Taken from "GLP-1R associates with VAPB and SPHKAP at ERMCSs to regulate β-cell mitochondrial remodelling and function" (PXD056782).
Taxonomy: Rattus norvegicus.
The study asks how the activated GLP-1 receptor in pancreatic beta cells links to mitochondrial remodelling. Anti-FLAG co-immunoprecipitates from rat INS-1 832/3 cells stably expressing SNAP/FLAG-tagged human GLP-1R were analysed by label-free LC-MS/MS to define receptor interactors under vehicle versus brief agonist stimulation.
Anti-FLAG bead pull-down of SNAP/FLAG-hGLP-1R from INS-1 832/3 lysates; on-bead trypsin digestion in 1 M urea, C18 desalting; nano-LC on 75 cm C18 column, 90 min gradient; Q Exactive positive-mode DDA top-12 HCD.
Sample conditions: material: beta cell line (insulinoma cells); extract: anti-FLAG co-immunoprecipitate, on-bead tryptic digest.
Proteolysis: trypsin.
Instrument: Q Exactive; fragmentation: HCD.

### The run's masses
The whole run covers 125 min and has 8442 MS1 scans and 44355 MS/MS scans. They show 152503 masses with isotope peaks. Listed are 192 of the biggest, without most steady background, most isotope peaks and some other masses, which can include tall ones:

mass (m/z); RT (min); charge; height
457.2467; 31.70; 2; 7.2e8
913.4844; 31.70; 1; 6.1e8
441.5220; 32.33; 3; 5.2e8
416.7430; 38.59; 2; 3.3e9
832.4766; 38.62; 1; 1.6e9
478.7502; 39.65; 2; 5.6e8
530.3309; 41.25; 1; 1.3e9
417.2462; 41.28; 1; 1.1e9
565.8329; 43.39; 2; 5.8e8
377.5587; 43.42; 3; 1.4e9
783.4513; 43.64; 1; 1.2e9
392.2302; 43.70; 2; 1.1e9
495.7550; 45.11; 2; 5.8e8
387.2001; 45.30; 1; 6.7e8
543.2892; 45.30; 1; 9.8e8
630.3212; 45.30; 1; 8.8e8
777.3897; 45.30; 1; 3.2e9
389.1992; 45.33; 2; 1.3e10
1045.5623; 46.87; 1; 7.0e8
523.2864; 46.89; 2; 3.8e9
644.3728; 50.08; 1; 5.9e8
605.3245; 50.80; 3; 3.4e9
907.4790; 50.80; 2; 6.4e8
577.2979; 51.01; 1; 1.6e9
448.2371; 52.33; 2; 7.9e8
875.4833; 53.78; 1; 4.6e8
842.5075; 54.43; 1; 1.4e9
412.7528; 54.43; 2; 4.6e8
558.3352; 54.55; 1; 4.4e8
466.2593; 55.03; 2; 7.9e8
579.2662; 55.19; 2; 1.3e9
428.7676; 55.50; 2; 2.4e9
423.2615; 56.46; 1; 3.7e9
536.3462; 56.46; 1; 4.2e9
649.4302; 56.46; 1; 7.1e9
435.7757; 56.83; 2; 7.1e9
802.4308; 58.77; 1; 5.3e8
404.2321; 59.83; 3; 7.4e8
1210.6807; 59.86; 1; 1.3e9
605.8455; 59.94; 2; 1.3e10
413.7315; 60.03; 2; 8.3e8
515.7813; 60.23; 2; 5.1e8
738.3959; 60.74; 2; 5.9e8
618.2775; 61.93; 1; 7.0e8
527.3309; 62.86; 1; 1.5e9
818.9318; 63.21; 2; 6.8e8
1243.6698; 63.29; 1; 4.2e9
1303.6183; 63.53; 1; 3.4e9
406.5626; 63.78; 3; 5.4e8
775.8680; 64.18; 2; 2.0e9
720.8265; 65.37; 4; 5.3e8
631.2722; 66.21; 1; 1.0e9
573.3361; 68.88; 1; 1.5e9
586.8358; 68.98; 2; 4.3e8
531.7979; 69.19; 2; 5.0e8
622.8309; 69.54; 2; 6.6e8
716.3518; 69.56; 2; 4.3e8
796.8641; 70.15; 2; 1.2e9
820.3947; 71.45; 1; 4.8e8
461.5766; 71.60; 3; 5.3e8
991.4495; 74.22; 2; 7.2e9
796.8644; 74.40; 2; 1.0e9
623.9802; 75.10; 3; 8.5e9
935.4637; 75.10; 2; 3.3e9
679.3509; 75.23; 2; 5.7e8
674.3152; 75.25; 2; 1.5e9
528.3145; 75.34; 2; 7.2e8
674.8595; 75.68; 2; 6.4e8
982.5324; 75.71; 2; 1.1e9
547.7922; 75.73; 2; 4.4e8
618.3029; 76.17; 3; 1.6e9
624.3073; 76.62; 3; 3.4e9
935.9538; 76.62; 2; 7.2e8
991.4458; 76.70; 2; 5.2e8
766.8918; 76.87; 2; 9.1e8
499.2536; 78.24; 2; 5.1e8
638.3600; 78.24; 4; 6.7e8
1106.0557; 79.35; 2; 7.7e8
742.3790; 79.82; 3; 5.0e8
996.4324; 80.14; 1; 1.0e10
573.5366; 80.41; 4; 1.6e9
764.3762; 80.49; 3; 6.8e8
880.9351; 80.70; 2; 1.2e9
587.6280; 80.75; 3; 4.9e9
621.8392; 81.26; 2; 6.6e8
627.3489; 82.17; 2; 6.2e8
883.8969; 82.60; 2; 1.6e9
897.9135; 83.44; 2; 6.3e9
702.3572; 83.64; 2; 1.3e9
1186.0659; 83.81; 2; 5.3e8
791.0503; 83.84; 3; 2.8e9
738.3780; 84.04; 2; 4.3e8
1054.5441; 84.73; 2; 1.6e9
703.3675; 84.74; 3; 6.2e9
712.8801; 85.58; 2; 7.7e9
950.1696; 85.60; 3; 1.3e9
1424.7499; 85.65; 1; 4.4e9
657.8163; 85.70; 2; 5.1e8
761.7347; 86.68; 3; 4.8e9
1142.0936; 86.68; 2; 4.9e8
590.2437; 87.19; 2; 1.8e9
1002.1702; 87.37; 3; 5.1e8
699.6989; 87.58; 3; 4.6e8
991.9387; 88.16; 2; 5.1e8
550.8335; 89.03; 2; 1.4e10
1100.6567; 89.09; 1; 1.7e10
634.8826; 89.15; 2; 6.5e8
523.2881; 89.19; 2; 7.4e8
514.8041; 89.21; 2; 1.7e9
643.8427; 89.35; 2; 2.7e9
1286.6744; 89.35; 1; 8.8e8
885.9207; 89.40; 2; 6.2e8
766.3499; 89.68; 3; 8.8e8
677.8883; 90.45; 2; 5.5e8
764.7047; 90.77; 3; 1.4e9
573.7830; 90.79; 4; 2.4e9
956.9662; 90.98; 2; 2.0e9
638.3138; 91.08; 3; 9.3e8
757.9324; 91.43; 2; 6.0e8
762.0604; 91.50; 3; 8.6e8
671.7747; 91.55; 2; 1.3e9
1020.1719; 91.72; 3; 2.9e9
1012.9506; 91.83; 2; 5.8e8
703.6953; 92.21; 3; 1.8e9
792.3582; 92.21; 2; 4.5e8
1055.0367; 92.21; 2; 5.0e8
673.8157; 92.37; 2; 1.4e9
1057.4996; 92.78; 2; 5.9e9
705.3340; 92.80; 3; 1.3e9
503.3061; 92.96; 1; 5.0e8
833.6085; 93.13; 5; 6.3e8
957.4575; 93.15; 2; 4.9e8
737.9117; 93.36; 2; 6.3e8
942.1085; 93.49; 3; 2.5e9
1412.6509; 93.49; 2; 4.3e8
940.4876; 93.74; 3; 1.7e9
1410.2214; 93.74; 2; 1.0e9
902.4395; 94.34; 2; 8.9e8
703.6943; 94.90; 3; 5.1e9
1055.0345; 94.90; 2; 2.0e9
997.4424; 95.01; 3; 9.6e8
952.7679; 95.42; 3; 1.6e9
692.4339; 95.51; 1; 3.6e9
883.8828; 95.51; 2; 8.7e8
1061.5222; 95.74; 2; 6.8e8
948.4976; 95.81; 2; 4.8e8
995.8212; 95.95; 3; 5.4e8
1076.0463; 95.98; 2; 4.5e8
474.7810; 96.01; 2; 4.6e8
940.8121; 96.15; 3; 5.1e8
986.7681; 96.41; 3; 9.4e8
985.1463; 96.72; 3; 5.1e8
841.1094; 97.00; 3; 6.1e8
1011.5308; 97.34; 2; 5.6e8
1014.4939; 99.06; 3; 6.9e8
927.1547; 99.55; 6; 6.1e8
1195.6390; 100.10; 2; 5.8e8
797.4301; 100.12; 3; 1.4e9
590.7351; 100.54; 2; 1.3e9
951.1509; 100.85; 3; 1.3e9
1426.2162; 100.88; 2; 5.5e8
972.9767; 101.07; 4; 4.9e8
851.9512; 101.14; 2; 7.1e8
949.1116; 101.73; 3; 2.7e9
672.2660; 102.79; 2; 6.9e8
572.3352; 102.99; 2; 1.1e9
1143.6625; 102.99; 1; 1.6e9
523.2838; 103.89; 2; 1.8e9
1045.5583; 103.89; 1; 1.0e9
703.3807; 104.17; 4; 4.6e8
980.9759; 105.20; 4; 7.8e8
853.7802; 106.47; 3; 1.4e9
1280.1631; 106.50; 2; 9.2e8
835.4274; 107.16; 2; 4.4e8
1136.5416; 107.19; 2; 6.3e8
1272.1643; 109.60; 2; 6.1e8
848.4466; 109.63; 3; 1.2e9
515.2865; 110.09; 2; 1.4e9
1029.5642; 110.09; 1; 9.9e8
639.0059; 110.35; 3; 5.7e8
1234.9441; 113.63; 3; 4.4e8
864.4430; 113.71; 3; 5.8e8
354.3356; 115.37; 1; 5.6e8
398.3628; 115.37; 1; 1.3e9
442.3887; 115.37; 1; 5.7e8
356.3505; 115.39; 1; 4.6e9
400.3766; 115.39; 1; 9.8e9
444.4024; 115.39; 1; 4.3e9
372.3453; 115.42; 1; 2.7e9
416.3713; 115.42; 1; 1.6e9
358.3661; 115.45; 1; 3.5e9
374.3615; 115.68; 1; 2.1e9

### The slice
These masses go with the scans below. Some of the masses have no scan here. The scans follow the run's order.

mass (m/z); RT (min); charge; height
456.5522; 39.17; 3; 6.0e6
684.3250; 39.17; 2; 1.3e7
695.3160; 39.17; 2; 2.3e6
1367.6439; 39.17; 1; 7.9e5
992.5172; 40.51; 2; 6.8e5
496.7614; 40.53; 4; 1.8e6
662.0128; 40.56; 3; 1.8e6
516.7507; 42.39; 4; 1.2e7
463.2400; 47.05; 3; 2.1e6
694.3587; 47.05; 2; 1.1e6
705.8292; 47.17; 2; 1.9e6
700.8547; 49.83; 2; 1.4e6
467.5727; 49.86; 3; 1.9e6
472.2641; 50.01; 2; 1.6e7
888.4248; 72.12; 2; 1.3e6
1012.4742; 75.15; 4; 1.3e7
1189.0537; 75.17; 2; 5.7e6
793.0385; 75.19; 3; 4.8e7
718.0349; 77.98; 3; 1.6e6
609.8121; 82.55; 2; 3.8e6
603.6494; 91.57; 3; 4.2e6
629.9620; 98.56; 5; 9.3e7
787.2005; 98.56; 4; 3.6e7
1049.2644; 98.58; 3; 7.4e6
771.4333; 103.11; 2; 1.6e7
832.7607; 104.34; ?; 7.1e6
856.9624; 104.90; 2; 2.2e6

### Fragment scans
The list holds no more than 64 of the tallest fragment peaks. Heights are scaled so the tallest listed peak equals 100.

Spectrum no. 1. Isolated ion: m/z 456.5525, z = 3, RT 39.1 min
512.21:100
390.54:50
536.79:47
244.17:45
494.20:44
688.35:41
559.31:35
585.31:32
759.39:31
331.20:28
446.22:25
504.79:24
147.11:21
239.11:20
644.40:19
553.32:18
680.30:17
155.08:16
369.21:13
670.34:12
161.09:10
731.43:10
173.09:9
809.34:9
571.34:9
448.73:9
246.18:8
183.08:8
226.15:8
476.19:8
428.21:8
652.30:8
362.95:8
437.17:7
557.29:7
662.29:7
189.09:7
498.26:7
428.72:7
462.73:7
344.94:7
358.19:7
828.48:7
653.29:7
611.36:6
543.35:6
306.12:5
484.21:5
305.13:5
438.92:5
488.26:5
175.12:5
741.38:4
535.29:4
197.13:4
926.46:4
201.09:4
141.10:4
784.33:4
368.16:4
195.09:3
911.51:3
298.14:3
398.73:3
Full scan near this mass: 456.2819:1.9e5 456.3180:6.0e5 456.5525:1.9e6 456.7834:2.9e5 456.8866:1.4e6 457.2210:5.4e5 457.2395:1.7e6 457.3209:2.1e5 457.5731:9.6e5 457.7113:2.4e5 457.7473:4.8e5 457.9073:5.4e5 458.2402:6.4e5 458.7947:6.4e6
Peak annotations: [(147.11, "y1"), (244.17, "y2"), (331.20, "y3"), (446.22, "y4"), (559.31, "y5"), (688.35, "y6"), (759.39, "y7"), (428.72, "y8++"), (239.11, "b2"), (368.16, "b3"), (512.21, "b5"), (305.13, "b6++"), (680.30, "b7"), (809.34, "b8"), (226.15, "y2-H2O"), (428.21, "y4-H2O"), (670.34, "y6-H2O"), (741.38, "y7-H2O"), (437.17, "b4-H2O"), (494.20, "b5-H2O"), (662.29, "b7-H2O"), (484.21, "a5"), (652.30, "a7"), (155.08, "int(GP)"), (173.09, "int(AE-CO)"), (183.08, "int(AE-H2O)"), (201.09, "int(AE)"), (298.14, "int(PAE)")]
What it could be:
#1 HTESGPAELDSPK (prob. 0.99)

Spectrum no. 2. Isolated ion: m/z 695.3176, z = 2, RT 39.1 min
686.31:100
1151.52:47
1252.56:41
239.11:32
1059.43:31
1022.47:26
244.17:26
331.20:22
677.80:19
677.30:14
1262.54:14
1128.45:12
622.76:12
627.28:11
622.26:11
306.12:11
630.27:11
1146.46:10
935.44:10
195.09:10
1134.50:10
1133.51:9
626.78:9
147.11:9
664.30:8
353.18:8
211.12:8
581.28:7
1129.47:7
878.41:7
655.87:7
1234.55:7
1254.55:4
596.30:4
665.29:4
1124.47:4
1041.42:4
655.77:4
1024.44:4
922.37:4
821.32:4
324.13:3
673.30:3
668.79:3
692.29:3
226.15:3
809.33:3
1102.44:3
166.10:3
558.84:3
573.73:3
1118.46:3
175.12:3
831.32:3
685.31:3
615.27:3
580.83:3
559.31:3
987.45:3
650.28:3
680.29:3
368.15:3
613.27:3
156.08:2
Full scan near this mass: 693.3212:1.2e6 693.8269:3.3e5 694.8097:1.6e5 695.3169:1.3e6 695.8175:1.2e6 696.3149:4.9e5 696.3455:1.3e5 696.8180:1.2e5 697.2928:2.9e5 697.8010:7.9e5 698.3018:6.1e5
Compared with scan 1, this peptide measures about 21.98 Da heavier. Recurring here: that scan's b2, b3, b7, b8, y1, y2 and y3. Moved by the same mass: scan 1's y5 to 581.28.
Peak annotations: [(147.11, "y1"), (244.17, "y2"), (331.20, "y3"), (581.28, "y5"), (878.41, "y8"), (935.44, "y9"), (1022.47, "y10"), (1151.52, "y11"), (1252.56, "y12"), (626.78, "y12++"), (239.11, "b2"), (368.15, "b3"), (680.29, "b7"), (809.33, "b8"), (1059.43, "b10"), (1146.46, "b11"), (573.73, "b11++"), (622.26, "b12++"), (226.15, "y2-H2O"), (1133.51, "y11-H2O"), (1134.50, "y11-NH3"), (1234.55, "y12-H2O"), (1041.42, "b10-H2O"), (1128.45, "b11-H2O"), (613.27, "b12-H2O++"), (211.12, "a2"), (1118.46, "a11"), (686.31, "parent-H2O++"), (622.76, "b12++ isotope"), (627.28, "y12++ isotope")]
What it could be:
#1 HTESGPAELDSPK, carrying a sodium ion in place of a proton (+21.982 Da) at an undetermined site (prob. 0.90)

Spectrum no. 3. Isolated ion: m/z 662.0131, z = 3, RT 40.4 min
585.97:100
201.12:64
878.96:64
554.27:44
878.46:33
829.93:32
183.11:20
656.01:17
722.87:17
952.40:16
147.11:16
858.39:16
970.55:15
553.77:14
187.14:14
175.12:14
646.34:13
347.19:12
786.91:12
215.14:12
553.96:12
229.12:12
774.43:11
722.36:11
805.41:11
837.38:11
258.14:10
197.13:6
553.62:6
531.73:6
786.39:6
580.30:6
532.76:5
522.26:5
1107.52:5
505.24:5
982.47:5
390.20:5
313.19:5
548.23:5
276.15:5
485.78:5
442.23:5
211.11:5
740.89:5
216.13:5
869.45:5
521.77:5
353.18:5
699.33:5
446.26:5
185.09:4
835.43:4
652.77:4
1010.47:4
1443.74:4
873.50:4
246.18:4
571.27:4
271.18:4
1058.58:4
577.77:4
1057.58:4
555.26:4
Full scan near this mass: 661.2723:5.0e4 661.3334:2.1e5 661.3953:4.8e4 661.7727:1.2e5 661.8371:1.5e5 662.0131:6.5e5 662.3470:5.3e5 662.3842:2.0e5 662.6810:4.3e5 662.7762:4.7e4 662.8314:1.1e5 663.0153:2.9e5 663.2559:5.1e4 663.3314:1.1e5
Peak annotations: [(147.11, "y1"), (276.15, "y2"), (347.19, "y3"), (446.26, "y4"), (646.34, "y6"), (774.43, "y7"), (873.50, "y8"), (970.55, "y9"), (485.78, "y9++"), (1057.58, "y10"), (1443.74, "y13"), (722.36, "y13++"), (829.93, "y15++"), (553.62, "y15+++"), (878.46, "y16++"), (585.97, "y16+++"), (229.12, "b2"), (258.14, "y2-H2O"), (869.45, "y16-H2O++"), (211.11, "b2-H2O"), (201.12, "a2"), (656.01, "parent-H2O+++"), (313.19, "int(PSK)"), (442.23, "int(PSKE)"), (571.27, "int(PSKEE)"), (699.33, "int(PSKEEQ)"), (553.96, "y15+++ isotope"), (722.87, "y13++ isotope"), (878.96, "y16++ isotope"), (1058.58, "y10 isotope")]
What it could be:
#1 EVPSKEEQSPVKAEVAEK (prob. 0.99)

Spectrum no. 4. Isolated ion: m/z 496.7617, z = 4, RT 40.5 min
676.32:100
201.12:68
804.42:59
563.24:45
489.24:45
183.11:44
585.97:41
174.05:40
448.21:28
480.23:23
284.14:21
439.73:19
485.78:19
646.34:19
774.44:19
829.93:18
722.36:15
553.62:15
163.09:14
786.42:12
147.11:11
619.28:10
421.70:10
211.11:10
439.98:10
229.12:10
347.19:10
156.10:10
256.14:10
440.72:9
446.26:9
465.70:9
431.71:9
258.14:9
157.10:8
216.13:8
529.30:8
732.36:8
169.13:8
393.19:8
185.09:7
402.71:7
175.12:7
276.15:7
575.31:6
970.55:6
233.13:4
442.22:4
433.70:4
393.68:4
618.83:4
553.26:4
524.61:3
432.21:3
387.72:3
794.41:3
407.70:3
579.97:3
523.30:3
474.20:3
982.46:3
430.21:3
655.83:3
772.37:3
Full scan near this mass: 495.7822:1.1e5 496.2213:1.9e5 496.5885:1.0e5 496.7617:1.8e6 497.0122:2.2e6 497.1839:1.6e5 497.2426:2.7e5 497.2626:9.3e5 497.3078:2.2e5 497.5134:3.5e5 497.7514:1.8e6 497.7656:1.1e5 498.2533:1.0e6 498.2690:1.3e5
Same neutral mass as scan 3, in a different charge state and at about the same time. The peaks in common include that scan's y6, y7, y9, y9++, y13++, y15++, y15+++ and y16+++.
Peak annotations: [(147.11, "y1"), (276.15, "y2"), (347.19, "y3"), (446.26, "y4"), (575.31, "y5"), (646.34, "y6"), (774.44, "y7"), (387.72, "y7++"), (970.55, "y9"), (485.78, "y9++"), (529.30, "y10++"), (722.36, "y13++"), (786.42, "y14++"), (524.61, "y14+++"), (829.93, "y15++"), (553.62, "y15+++"), (585.97, "y16+++"), (439.73, "y16++++"), (229.12, "b2"), (258.14, "y2-H2O"), (211.11, "b2-H2O"), (201.12, "a2"), (439.98, "y16++++ isotope")]
What it could be:
#1 EVPSKEEQSPVKAEVAEK (prob. 0.99)

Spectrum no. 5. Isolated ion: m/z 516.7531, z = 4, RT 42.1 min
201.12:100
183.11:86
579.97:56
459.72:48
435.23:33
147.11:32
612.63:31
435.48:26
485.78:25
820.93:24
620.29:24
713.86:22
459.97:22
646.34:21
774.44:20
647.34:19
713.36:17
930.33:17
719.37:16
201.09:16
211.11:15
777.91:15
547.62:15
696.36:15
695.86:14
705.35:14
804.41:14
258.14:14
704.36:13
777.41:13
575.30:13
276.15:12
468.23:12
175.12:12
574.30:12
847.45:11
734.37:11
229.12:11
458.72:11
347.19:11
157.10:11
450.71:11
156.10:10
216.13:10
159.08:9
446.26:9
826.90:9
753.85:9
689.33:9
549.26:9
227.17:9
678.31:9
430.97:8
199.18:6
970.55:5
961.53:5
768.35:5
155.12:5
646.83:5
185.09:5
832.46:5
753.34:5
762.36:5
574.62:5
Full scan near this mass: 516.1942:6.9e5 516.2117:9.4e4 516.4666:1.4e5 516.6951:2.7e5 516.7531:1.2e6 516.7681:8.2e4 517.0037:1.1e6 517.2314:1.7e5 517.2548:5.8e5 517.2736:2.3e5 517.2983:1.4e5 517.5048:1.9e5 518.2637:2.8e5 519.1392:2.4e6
Against scan 4, this peptide measures about 79.97 Da heavier. Shared peaks include scan 4's y2, y3, y4, y5, y6, y7, y9 and y9++. Moved by the same mass, divided by the ion's charge: scan 4's y13++ to 762.36, y16+++ to 612.63, y16++++ to 459.72.
Peak annotations: [(147.11, "y1"), (276.15, "y2"), (347.19, "y3"), (446.26, "y4"), (575.30, "y5"), (646.34, "y6"), (774.44, "y7"), (970.55, "y9"), (485.78, "y9++"), (762.36, "y13++"), (612.63, "y16+++"), (459.72, "y16++++"), (229.12, "b2"), (258.14, "y2-H2O"), (713.36, "y13-H3PO4++"), (753.34, "y13-H2O++"), (777.41, "y14-H3PO4++"), (820.93, "y15-H3PO4++"), (211.11, "b2-H2O"), (696.36, "b13-H3PO4++"), (201.12, "a2"), (459.97, "y16++++ isotope"), (713.86, "y13-H3PO4++ isotope"), (777.91, "y14-H3PO4++ isotope")]
What it could be:
#1 EVPSKEEQS(+79.97)PVKAEVAEK (prob. 0.85)

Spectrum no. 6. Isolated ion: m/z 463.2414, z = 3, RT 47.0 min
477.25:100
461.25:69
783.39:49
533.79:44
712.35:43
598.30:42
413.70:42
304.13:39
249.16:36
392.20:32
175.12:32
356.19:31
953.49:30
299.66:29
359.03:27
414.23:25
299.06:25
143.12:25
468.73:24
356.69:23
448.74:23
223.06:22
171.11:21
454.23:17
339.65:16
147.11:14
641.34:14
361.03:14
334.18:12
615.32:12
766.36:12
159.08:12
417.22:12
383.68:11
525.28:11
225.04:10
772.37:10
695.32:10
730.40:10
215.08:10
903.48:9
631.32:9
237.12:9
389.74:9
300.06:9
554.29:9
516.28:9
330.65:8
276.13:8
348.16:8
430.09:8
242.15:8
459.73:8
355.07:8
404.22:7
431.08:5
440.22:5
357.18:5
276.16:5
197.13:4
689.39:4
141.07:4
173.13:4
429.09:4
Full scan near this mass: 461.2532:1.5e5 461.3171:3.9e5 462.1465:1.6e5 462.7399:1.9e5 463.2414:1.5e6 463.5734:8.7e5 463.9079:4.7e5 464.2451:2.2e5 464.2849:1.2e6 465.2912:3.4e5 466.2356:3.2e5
Peak annotations: [(175.12, "y1"), (276.16, "y2"), (404.22, "y3"), (461.25, "y4"), (598.30, "y5"), (299.66, "y5++"), (712.35, "y6"), (783.39, "y7"), (392.20, "y7++"), (448.74, "y8++"), (953.49, "y9"), (477.25, "y9++"), (533.79, "y10++"), (615.32, "y11++"), (159.08, "b2"), (695.32, "y6-NH3"), (348.16, "y6-NH3++"), (766.36, "y7-NH3"), (383.68, "y7-NH3++"), (440.22, "y8-NH3++"), (468.73, "y9-NH3++"), (525.28, "y10-NH3++"), (141.07, "b2-H2O"), (304.13, "b3-H2O"), (143.12, "int(LG-CO)"), (171.11, "int(LG)"), (242.15, "int(GLA)"), (334.18, "int(YLG)"), (356.19, "int(GLAN)")]
What it could be:
#1 GTYLGLANHGQTR (prob. 0.99)

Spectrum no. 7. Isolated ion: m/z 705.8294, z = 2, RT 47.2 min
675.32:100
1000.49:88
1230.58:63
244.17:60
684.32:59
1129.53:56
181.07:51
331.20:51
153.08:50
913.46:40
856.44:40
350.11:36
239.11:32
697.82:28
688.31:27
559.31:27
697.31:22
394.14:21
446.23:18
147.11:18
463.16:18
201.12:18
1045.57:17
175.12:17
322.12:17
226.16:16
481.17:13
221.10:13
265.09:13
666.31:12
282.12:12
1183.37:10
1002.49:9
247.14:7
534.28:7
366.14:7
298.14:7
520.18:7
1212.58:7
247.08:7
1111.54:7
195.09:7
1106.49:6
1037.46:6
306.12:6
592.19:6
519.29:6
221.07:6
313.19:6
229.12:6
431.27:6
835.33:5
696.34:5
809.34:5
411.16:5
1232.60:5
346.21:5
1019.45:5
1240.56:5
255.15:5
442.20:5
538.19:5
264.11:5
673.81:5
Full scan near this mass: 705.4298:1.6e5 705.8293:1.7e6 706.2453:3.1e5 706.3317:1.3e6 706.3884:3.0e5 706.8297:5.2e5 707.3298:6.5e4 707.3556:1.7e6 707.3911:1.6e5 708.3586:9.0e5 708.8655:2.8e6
Relative to scan 1, the neutral mass is about 43.01 Da heavier. The peaks in common include scan 1's y1, y2, y3, y4 and y5. Moved by the same mass: that scan's b2 to 282.12, b3 to 411.16.
Peak annotations: [(147.11, "y1"), (244.17, "y2"), (331.20, "y3"), (446.23, "y4"), (559.31, "y5"), (856.44, "y8"), (913.46, "y9"), (1000.49, "y10"), (1129.53, "y11"), (1230.58, "y12"), (181.07, "b1"), (282.12, "b2"), (411.16, "b3"), (226.16, "y2-H2O"), (313.19, "y3-H2O"), (1111.54, "y11-H2O"), (1212.58, "y12-H2O"), (264.11, "b2-H2O"), (153.08, "a1"), (697.31, "parent-NH3++"), (201.12, "int(LD-CO)"), (229.12, "int(LD)"), (298.14, "int(PAE)"), (697.82, "parent-NH3++ isotope")]
What it could be:
#1 (+43.01)-HTESGPAELDSPK (prob. 0.90)

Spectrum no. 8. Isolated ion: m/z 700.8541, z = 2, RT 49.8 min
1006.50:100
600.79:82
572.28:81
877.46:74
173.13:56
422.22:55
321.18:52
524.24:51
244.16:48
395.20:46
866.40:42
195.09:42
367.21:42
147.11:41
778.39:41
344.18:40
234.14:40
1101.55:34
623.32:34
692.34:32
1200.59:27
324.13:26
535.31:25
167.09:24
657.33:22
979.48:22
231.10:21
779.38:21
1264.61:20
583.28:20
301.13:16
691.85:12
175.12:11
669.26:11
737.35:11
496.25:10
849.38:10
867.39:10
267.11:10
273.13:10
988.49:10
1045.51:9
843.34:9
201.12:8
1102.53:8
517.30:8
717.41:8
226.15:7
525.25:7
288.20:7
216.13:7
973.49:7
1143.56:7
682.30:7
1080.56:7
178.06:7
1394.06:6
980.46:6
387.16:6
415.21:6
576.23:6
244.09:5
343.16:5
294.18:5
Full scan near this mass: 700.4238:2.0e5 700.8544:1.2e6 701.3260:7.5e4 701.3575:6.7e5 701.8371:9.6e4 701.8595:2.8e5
Peak annotations: [(147.11, "y1"), (234.14, "y2"), (321.18, "y3"), (422.22, "y4"), (535.31, "y5"), (778.39, "y7"), (877.46, "y8"), (1006.50, "y9"), (1143.56, "y10"), (572.28, "y10++"), (1200.59, "y11"), (600.79, "y11++"), (657.33, "y12++"), (201.12, "b2"), (395.20, "b4"), (524.24, "b5"), (623.32, "b6"), (737.35, "b7"), (866.40, "b8"), (979.48, "b9"), (216.13, "y2-H2O"), (517.30, "y5-H2O"), (988.49, "y9-H2O"), (849.38, "b8-NH3"), (173.13, "a2"), (367.21, "a4"), (496.25, "a5"), (691.85, "parent-H2O++"), (692.34, "parent-NH3++"), (167.09, "int(GH-CO)"), (195.09, "int(GH)"), (244.09, "int(NE)"), (267.11, "int(HE)"), (324.13, "int(GHE)"), (343.16, "int(EVN)"), (344.18, "int(ELT)")]
What it could be:
#1 SLGHEVNELTSSK (prob. 0.99)

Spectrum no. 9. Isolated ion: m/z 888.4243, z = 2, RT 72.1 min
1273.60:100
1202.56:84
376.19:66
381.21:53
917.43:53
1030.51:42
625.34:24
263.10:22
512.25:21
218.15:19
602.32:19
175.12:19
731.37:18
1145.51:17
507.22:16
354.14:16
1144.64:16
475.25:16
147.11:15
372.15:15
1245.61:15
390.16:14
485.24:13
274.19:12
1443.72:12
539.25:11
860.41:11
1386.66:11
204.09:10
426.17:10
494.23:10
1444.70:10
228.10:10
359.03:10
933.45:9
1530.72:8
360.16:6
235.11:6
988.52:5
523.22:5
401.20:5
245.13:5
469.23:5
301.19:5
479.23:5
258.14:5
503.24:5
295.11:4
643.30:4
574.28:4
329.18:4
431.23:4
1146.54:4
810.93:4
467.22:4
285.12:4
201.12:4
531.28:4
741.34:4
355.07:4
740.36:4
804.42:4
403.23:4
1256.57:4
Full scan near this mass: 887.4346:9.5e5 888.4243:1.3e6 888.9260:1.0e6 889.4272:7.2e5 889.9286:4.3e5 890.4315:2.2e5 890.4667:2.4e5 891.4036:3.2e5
Peak annotations: [(175.12, "y1"), (274.19, "y2"), (403.23, "y3"), (531.28, "y4"), (602.32, "y5"), (731.37, "y6"), (860.41, "y7"), (917.43, "y8"), (1030.51, "y9"), (1202.56, "y11"), (1273.60, "y12"), (1443.72, "y14"), (1530.72, "y15"), (390.16, "b5"), (503.24, "b6"), (574.28, "b7"), (1256.57, "y12-NH3"), (228.10, "b3-H2O"), (372.15, "b5-H2O"), (485.24, "b6-H2O"), (475.25, "a6"), (258.14, "int(SGI)"), (329.18, "int(ASGI)")]
What it could be:
#1 SSASGIAGDLGEEAQEVR (prob. 0.99)

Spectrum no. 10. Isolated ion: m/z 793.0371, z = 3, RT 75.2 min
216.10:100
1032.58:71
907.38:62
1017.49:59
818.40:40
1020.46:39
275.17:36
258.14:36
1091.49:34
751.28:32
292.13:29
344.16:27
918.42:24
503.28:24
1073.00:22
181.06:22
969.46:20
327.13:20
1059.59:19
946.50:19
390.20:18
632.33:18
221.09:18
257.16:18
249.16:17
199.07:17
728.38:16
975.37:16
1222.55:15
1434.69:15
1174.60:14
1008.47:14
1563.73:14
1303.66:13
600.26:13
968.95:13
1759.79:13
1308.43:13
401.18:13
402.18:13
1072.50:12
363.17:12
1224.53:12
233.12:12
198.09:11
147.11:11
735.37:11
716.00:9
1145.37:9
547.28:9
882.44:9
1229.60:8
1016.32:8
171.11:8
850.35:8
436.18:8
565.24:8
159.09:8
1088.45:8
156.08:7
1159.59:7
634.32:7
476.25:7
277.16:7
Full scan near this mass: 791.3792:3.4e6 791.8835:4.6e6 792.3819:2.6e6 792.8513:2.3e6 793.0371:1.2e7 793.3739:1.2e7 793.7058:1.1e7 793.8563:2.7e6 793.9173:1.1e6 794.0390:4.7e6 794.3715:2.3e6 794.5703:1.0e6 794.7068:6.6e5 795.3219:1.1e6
Peak annotations: [(147.11, "y1"), (275.17, "y2"), (390.20, "y3"), (503.28, "y4"), (632.33, "y5"), (818.40, "y6"), (946.50, "y7"), (1434.69, "y11"), (1563.73, "y12"), (918.42, "y15++"), (968.95, "y16++"), (1017.49, "y17++"), (216.10, "b2"), (344.16, "b3"), (257.16, "y2-H2O"), (258.14, "y2-NH3"), (1008.47, "y17-H2O++"), (1072.50, "y18-H2O++"), (1073.00, "y18-NH3++"), (198.09, "b2-H2O"), (199.07, "b2-NH3"), (327.13, "b3-NH3"), (600.26, "int(PTGSQE)"), (159.09, "imm(W)"), (969.46, "y16++ isotope")]
What it could be:
#1 SQQPTGSQEMEDLKWELDQK (prob. 0.99)

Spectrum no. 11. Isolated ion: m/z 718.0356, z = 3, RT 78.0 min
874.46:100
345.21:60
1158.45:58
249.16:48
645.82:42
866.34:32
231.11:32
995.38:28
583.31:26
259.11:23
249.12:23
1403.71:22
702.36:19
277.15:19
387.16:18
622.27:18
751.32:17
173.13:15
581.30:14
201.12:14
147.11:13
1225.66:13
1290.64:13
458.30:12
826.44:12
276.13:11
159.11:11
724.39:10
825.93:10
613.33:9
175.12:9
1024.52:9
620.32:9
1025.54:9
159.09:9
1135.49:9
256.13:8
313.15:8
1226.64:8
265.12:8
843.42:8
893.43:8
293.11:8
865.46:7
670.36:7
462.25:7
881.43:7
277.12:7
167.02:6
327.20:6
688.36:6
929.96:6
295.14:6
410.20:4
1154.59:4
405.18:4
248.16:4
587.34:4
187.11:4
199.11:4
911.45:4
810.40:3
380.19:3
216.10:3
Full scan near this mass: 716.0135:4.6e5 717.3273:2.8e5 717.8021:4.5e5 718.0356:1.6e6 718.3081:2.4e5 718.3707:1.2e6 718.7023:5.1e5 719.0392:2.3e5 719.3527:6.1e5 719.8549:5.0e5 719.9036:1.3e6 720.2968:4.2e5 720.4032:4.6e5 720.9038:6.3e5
Peak annotations: [(147.11, "y1"), (248.16, "y2"), (345.21, "y3"), (458.30, "y4"), (587.34, "y5"), (724.39, "y6"), (1154.59, "y10"), (1225.66, "y11"), (613.33, "y11++"), (825.93, "y15++"), (874.46, "y16++"), (583.31, "y16+++"), (277.12, "b2"), (405.18, "b3"), (327.20, "y3-H2O"), (865.46, "y16-H2O++"), (259.11, "b2-H2O"), (387.16, "b3-H2O"), (249.12, "a2"), (295.14, "int(PSQ-H2O)"), (313.15, "int(PSQ)"), (380.19, "int(IHE)"), (410.20, "int(QPPS)"), (826.44, "y15++ isotope")]
What it could be:
#1 EFQPPSQIAESTIHEIPTK (prob. 0.99)

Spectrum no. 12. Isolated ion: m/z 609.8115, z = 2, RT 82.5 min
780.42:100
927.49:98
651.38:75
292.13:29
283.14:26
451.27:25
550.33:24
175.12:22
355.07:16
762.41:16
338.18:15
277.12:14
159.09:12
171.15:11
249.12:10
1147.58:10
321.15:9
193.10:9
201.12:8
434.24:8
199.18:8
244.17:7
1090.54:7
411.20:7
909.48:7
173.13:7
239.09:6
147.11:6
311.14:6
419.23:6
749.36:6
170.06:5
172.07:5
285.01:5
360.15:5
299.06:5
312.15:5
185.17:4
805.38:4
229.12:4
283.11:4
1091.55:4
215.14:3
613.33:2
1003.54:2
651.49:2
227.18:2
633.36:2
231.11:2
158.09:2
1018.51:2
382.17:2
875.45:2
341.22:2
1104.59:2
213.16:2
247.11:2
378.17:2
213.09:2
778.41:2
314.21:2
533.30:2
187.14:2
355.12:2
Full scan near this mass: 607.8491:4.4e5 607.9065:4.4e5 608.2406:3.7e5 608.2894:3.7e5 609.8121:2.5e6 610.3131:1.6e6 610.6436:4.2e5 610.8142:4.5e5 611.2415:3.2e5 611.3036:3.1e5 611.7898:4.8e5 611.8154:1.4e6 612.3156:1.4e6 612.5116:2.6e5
Peak annotations: [(175.12, "y1"), (338.18, "y2"), (451.27, "y3"), (550.33, "y4"), (651.38, "y5"), (780.42, "y6"), (927.49, "y7"), (1147.58, "y9"), (292.13, "b3"), (158.09, "y1-NH3"), (321.15, "y2-NH3"), (434.24, "y3-NH3"), (762.41, "y6-H2O"), (909.48, "y7-H2O"), (173.13, "int(TV-CO)"), (185.17, "int(VL-CO)"), (201.12, "int(TV)"), (213.16, "int(VL)"), (249.12, "int(FE-CO)"), (277.12, "int(FE)"), (283.14, "int(YF-CO)"), (311.14, "int(YF)"), (314.21, "int(TVL)"), (360.15, "int(FET-H2O)"), (378.17, "int(FET)")]
What it could be:
#1 AGYFETVLYR (prob. 0.99)

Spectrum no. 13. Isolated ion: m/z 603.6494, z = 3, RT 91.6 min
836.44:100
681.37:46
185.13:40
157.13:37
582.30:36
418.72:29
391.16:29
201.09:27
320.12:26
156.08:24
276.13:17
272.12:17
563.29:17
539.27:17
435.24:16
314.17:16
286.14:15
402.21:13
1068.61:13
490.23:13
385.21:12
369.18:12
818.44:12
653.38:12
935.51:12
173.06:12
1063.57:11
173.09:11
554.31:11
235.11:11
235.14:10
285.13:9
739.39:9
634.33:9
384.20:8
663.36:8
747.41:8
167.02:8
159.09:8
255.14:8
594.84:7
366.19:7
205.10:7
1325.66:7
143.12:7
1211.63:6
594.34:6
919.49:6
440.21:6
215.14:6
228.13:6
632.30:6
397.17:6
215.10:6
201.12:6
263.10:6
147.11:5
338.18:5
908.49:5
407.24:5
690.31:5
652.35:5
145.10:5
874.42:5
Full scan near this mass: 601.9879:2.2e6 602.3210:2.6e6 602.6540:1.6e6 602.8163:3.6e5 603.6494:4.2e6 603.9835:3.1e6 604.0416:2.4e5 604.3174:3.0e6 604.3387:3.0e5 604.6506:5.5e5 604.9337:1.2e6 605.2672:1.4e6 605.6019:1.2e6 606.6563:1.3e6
Peak annotations: [(156.08, "y1"), (255.14, "y2"), (402.21, "y3"), (539.27, "y4"), (652.35, "y5"), (739.39, "y6"), (836.44, "y7"), (418.72, "y7++"), (935.51, "y8"), (1063.57, "y10"), (1325.66, "y12"), (185.13, "b2"), (314.17, "b3"), (385.21, "b4"), (874.42, "b9"), (384.20, "y3-H2O"), (157.13, "a2"), (173.09, "int(AE-CO)"), (201.09, "int(AE)"), (201.12, "int(SL)"), (205.10, "int(FG)"), (215.10, "int(VD)"), (228.13, "int(GAV)"), (235.11, "int(DF-CO)"), (263.10, "int(DF)"), (272.12, "int(AEA)"), (276.13, "int(FGA)"), (285.13, "int(HF)"), (286.14, "int(AVD)"), (320.12, "int(DFG)"), (338.18, "int(SLH)"), (391.16, "int(DFGA)"), (435.24, "int(PSLH)"), (582.30, "int(PSLHF)"), (681.37, "int(PSLHFV)")]
What it could be:
#1 LAEAVDFGAVPSLHFVH (prob. 0.99)

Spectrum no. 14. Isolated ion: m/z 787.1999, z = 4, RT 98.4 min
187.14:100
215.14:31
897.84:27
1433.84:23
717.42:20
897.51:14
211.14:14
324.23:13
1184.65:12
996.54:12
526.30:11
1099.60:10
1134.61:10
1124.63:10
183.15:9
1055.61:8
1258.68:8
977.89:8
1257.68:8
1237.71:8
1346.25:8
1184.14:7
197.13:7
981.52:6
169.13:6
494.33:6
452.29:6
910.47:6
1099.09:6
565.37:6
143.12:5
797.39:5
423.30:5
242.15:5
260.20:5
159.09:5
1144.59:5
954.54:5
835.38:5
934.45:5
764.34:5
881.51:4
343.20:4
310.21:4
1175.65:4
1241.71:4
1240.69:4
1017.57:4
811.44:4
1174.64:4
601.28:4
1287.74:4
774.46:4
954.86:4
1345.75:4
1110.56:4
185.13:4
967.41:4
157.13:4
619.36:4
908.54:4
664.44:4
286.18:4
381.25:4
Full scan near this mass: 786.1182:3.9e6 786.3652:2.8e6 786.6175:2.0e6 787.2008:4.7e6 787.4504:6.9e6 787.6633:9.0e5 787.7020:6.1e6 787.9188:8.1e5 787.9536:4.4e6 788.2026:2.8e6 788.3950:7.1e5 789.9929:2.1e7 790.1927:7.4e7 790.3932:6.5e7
Peak annotations: [(260.20, "y2"), (526.30, "y4"), (881.51, "y7"), (996.54, "y8"), (1124.63, "y9"), (1237.71, "y10"), (619.36, "y10++"), (1433.84, "y12"), (717.42, "y12++"), (1017.57, "y17++"), (1099.09, "y18++"), (1134.61, "y19++"), (1184.14, "y20++"), (1240.69, "y21++"), (1345.75, "y23++"), (897.51, "y23+++"), (977.89, "y26+++"), (215.14, "b2"), (286.18, "b3"), (343.20, "b4"), (197.13, "b2-H2O"), (187.14, "a2"), (157.13, "int(LA-CO)"), (183.15, "int(LP-CO)"), (185.13, "int(LA)"), (211.14, "int(LP)"), (242.15, "int(LAG)"), (310.21, "int(IPV)"), (324.23, "int(LPL)"), (381.25, "int(GLPL)"), (423.30, "int(PLLV)"), (494.33, "int(PLLVA)"), (897.84, "y23+++ isotope"), (1099.60, "y18++ isotope"), (1184.65, "y20++ isotope"), (1346.25, "y23++ isotope")]
What it could be:
#1 TLAGLPLLVAYKDDEIPVLKDELIHELK (prob. 0.99)

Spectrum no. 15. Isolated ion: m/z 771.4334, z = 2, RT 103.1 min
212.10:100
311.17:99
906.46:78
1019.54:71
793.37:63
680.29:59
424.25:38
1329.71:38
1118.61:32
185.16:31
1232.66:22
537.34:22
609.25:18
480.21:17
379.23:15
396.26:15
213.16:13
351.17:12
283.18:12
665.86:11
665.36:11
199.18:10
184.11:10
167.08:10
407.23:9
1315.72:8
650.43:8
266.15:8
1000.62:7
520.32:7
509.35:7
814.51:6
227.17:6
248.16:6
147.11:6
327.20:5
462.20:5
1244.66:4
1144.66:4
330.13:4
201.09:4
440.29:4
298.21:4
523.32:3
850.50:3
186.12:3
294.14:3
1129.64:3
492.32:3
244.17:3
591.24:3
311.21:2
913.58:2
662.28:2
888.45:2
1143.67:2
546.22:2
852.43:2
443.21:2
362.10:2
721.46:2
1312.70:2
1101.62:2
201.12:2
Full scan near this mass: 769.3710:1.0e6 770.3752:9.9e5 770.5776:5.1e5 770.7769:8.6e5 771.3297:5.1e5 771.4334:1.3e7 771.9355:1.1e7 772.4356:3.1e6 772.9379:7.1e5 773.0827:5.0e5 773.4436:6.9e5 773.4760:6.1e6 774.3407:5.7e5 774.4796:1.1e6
Peak annotations: [(147.11, "y1"), (248.16, "y2"), (351.17, "y3"), (480.21, "y4"), (609.25, "y5"), (680.29, "y6"), (793.37, "y7"), (906.46, "y8"), (1019.54, "y9"), (1118.61, "y10"), (1232.66, "y11"), (1329.71, "y12"), (665.36, "y12++"), (213.16, "b2"), (424.25, "b4"), (523.32, "b5"), (462.20, "y4-H2O"), (591.24, "y5-H2O"), (662.28, "y6-H2O"), (888.45, "y8-H2O"), (407.23, "b4-NH3"), (185.16, "a2"), (396.26, "a4"), (184.11, "int(PN-CO)"), (199.18, "int(LL-CO)"), (201.09, "int(AE)"), (212.10, "int(PN)"), (227.17, "int(LL)"), (298.21, "int(LIA)"), (311.17, "int(PNV)"), (327.20, "int(NVL)"), (330.13, "int(AEE)"), (362.10, "int(EEC)"), (440.29, "int(NVLL)"), (443.21, "int(IAEE)"), (537.34, "int(PNVLL)"), (650.43, "int(PNVLLI)"), (665.86, "y12++ isotope")]
What it could be:
#1 VLPNVLLIAEECTK (prob. 0.99)

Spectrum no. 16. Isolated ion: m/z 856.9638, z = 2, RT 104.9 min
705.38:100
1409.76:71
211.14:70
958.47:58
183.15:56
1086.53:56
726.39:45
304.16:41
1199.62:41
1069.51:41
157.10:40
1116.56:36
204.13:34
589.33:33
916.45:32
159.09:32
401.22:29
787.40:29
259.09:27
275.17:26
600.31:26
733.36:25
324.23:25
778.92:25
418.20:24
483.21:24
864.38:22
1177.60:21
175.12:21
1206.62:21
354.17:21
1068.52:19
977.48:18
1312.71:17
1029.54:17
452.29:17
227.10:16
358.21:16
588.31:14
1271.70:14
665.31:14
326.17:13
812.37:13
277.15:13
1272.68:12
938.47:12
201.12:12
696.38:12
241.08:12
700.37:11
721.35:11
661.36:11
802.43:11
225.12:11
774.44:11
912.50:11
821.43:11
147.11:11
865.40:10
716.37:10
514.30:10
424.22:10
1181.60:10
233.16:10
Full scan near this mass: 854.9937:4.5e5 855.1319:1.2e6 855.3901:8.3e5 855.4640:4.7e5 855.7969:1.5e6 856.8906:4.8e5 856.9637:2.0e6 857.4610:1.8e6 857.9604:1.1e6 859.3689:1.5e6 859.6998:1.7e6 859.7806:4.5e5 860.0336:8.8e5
Peak annotations: [(147.11, "y1"), (204.13, "y2"), (275.17, "y3"), (589.33, "y6"), (726.39, "y7"), (958.47, "y9"), (1086.53, "y10"), (1199.62, "y11"), (600.31, "y11++"), (1312.71, "y12"), (1409.76, "y13"), (705.38, "y13++"), (778.92, "y14++"), (157.10, "b1"), (304.16, "b2"), (401.22, "b3"), (514.30, "b4"), (1068.52, "y10-H2O"), (1069.51, "y10-NH3"), (1181.60, "y11-H2O"), (696.38, "y13-H2O++"), (183.15, "int(PL-CO)"), (211.14, "int(PL)"), (324.23, "int(PLI)"), (358.21, "int(FPL)"), (452.29, "int(PLIQ)")]
What it could be:
#1 (+43.01)-LFPLIQTMHSNLAGK (prob. 0.90)

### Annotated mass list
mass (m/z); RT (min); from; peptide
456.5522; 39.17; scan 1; HTESGPAELDSPK
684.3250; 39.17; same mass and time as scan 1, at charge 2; HTESGPAELDSPK
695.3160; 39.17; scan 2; HTESGPAELDSPK with a sodium ion in place of a proton (+21.982 Da); the site is not settled
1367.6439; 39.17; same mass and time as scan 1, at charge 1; HTESGPAELDSPK
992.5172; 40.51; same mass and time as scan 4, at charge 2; EVPSKEEQSPVKAEVAEK
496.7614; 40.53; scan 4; EVPSKEEQSPVKAEVAEK
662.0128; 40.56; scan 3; EVPSKEEQSPVKAEVAEK
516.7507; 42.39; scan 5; EVPSKEEQS(+79.97)PVKAEVAEK
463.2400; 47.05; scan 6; GTYLGLANHGQTR
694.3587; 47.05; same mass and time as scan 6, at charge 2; GTYLGLANHGQTR
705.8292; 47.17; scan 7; (+43.01)-HTESGPAELDSPK
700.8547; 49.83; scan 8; SLGHEVNELTSSK
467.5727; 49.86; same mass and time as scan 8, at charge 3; SLGHEVNELTSSK
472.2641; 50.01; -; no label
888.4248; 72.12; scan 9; SSASGIAGDLGEEAQEVR
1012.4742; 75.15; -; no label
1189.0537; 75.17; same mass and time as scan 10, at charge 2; SQQPTGSQEMEDLKWELDQK
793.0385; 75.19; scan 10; SQQPTGSQEMEDLKWELDQK
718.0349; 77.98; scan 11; EFQPPSQIAESTIHEIPTK
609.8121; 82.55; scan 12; AGYFETVLYR
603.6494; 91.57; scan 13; LAEAVDFGAVPSLHFVH
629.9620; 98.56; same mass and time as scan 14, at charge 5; TLAGLPLLVAYKDDEIPVLKDELIHELK
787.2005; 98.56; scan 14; TLAGLPLLVAYKDDEIPVLKDELIHELK
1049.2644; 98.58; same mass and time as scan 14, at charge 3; TLAGLPLLVAYKDDEIPVLKDELIHELK
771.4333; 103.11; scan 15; VLPNVLLIAEECTK
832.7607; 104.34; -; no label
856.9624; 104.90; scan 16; (+43.01)-LFPLIQTMHSNLAGK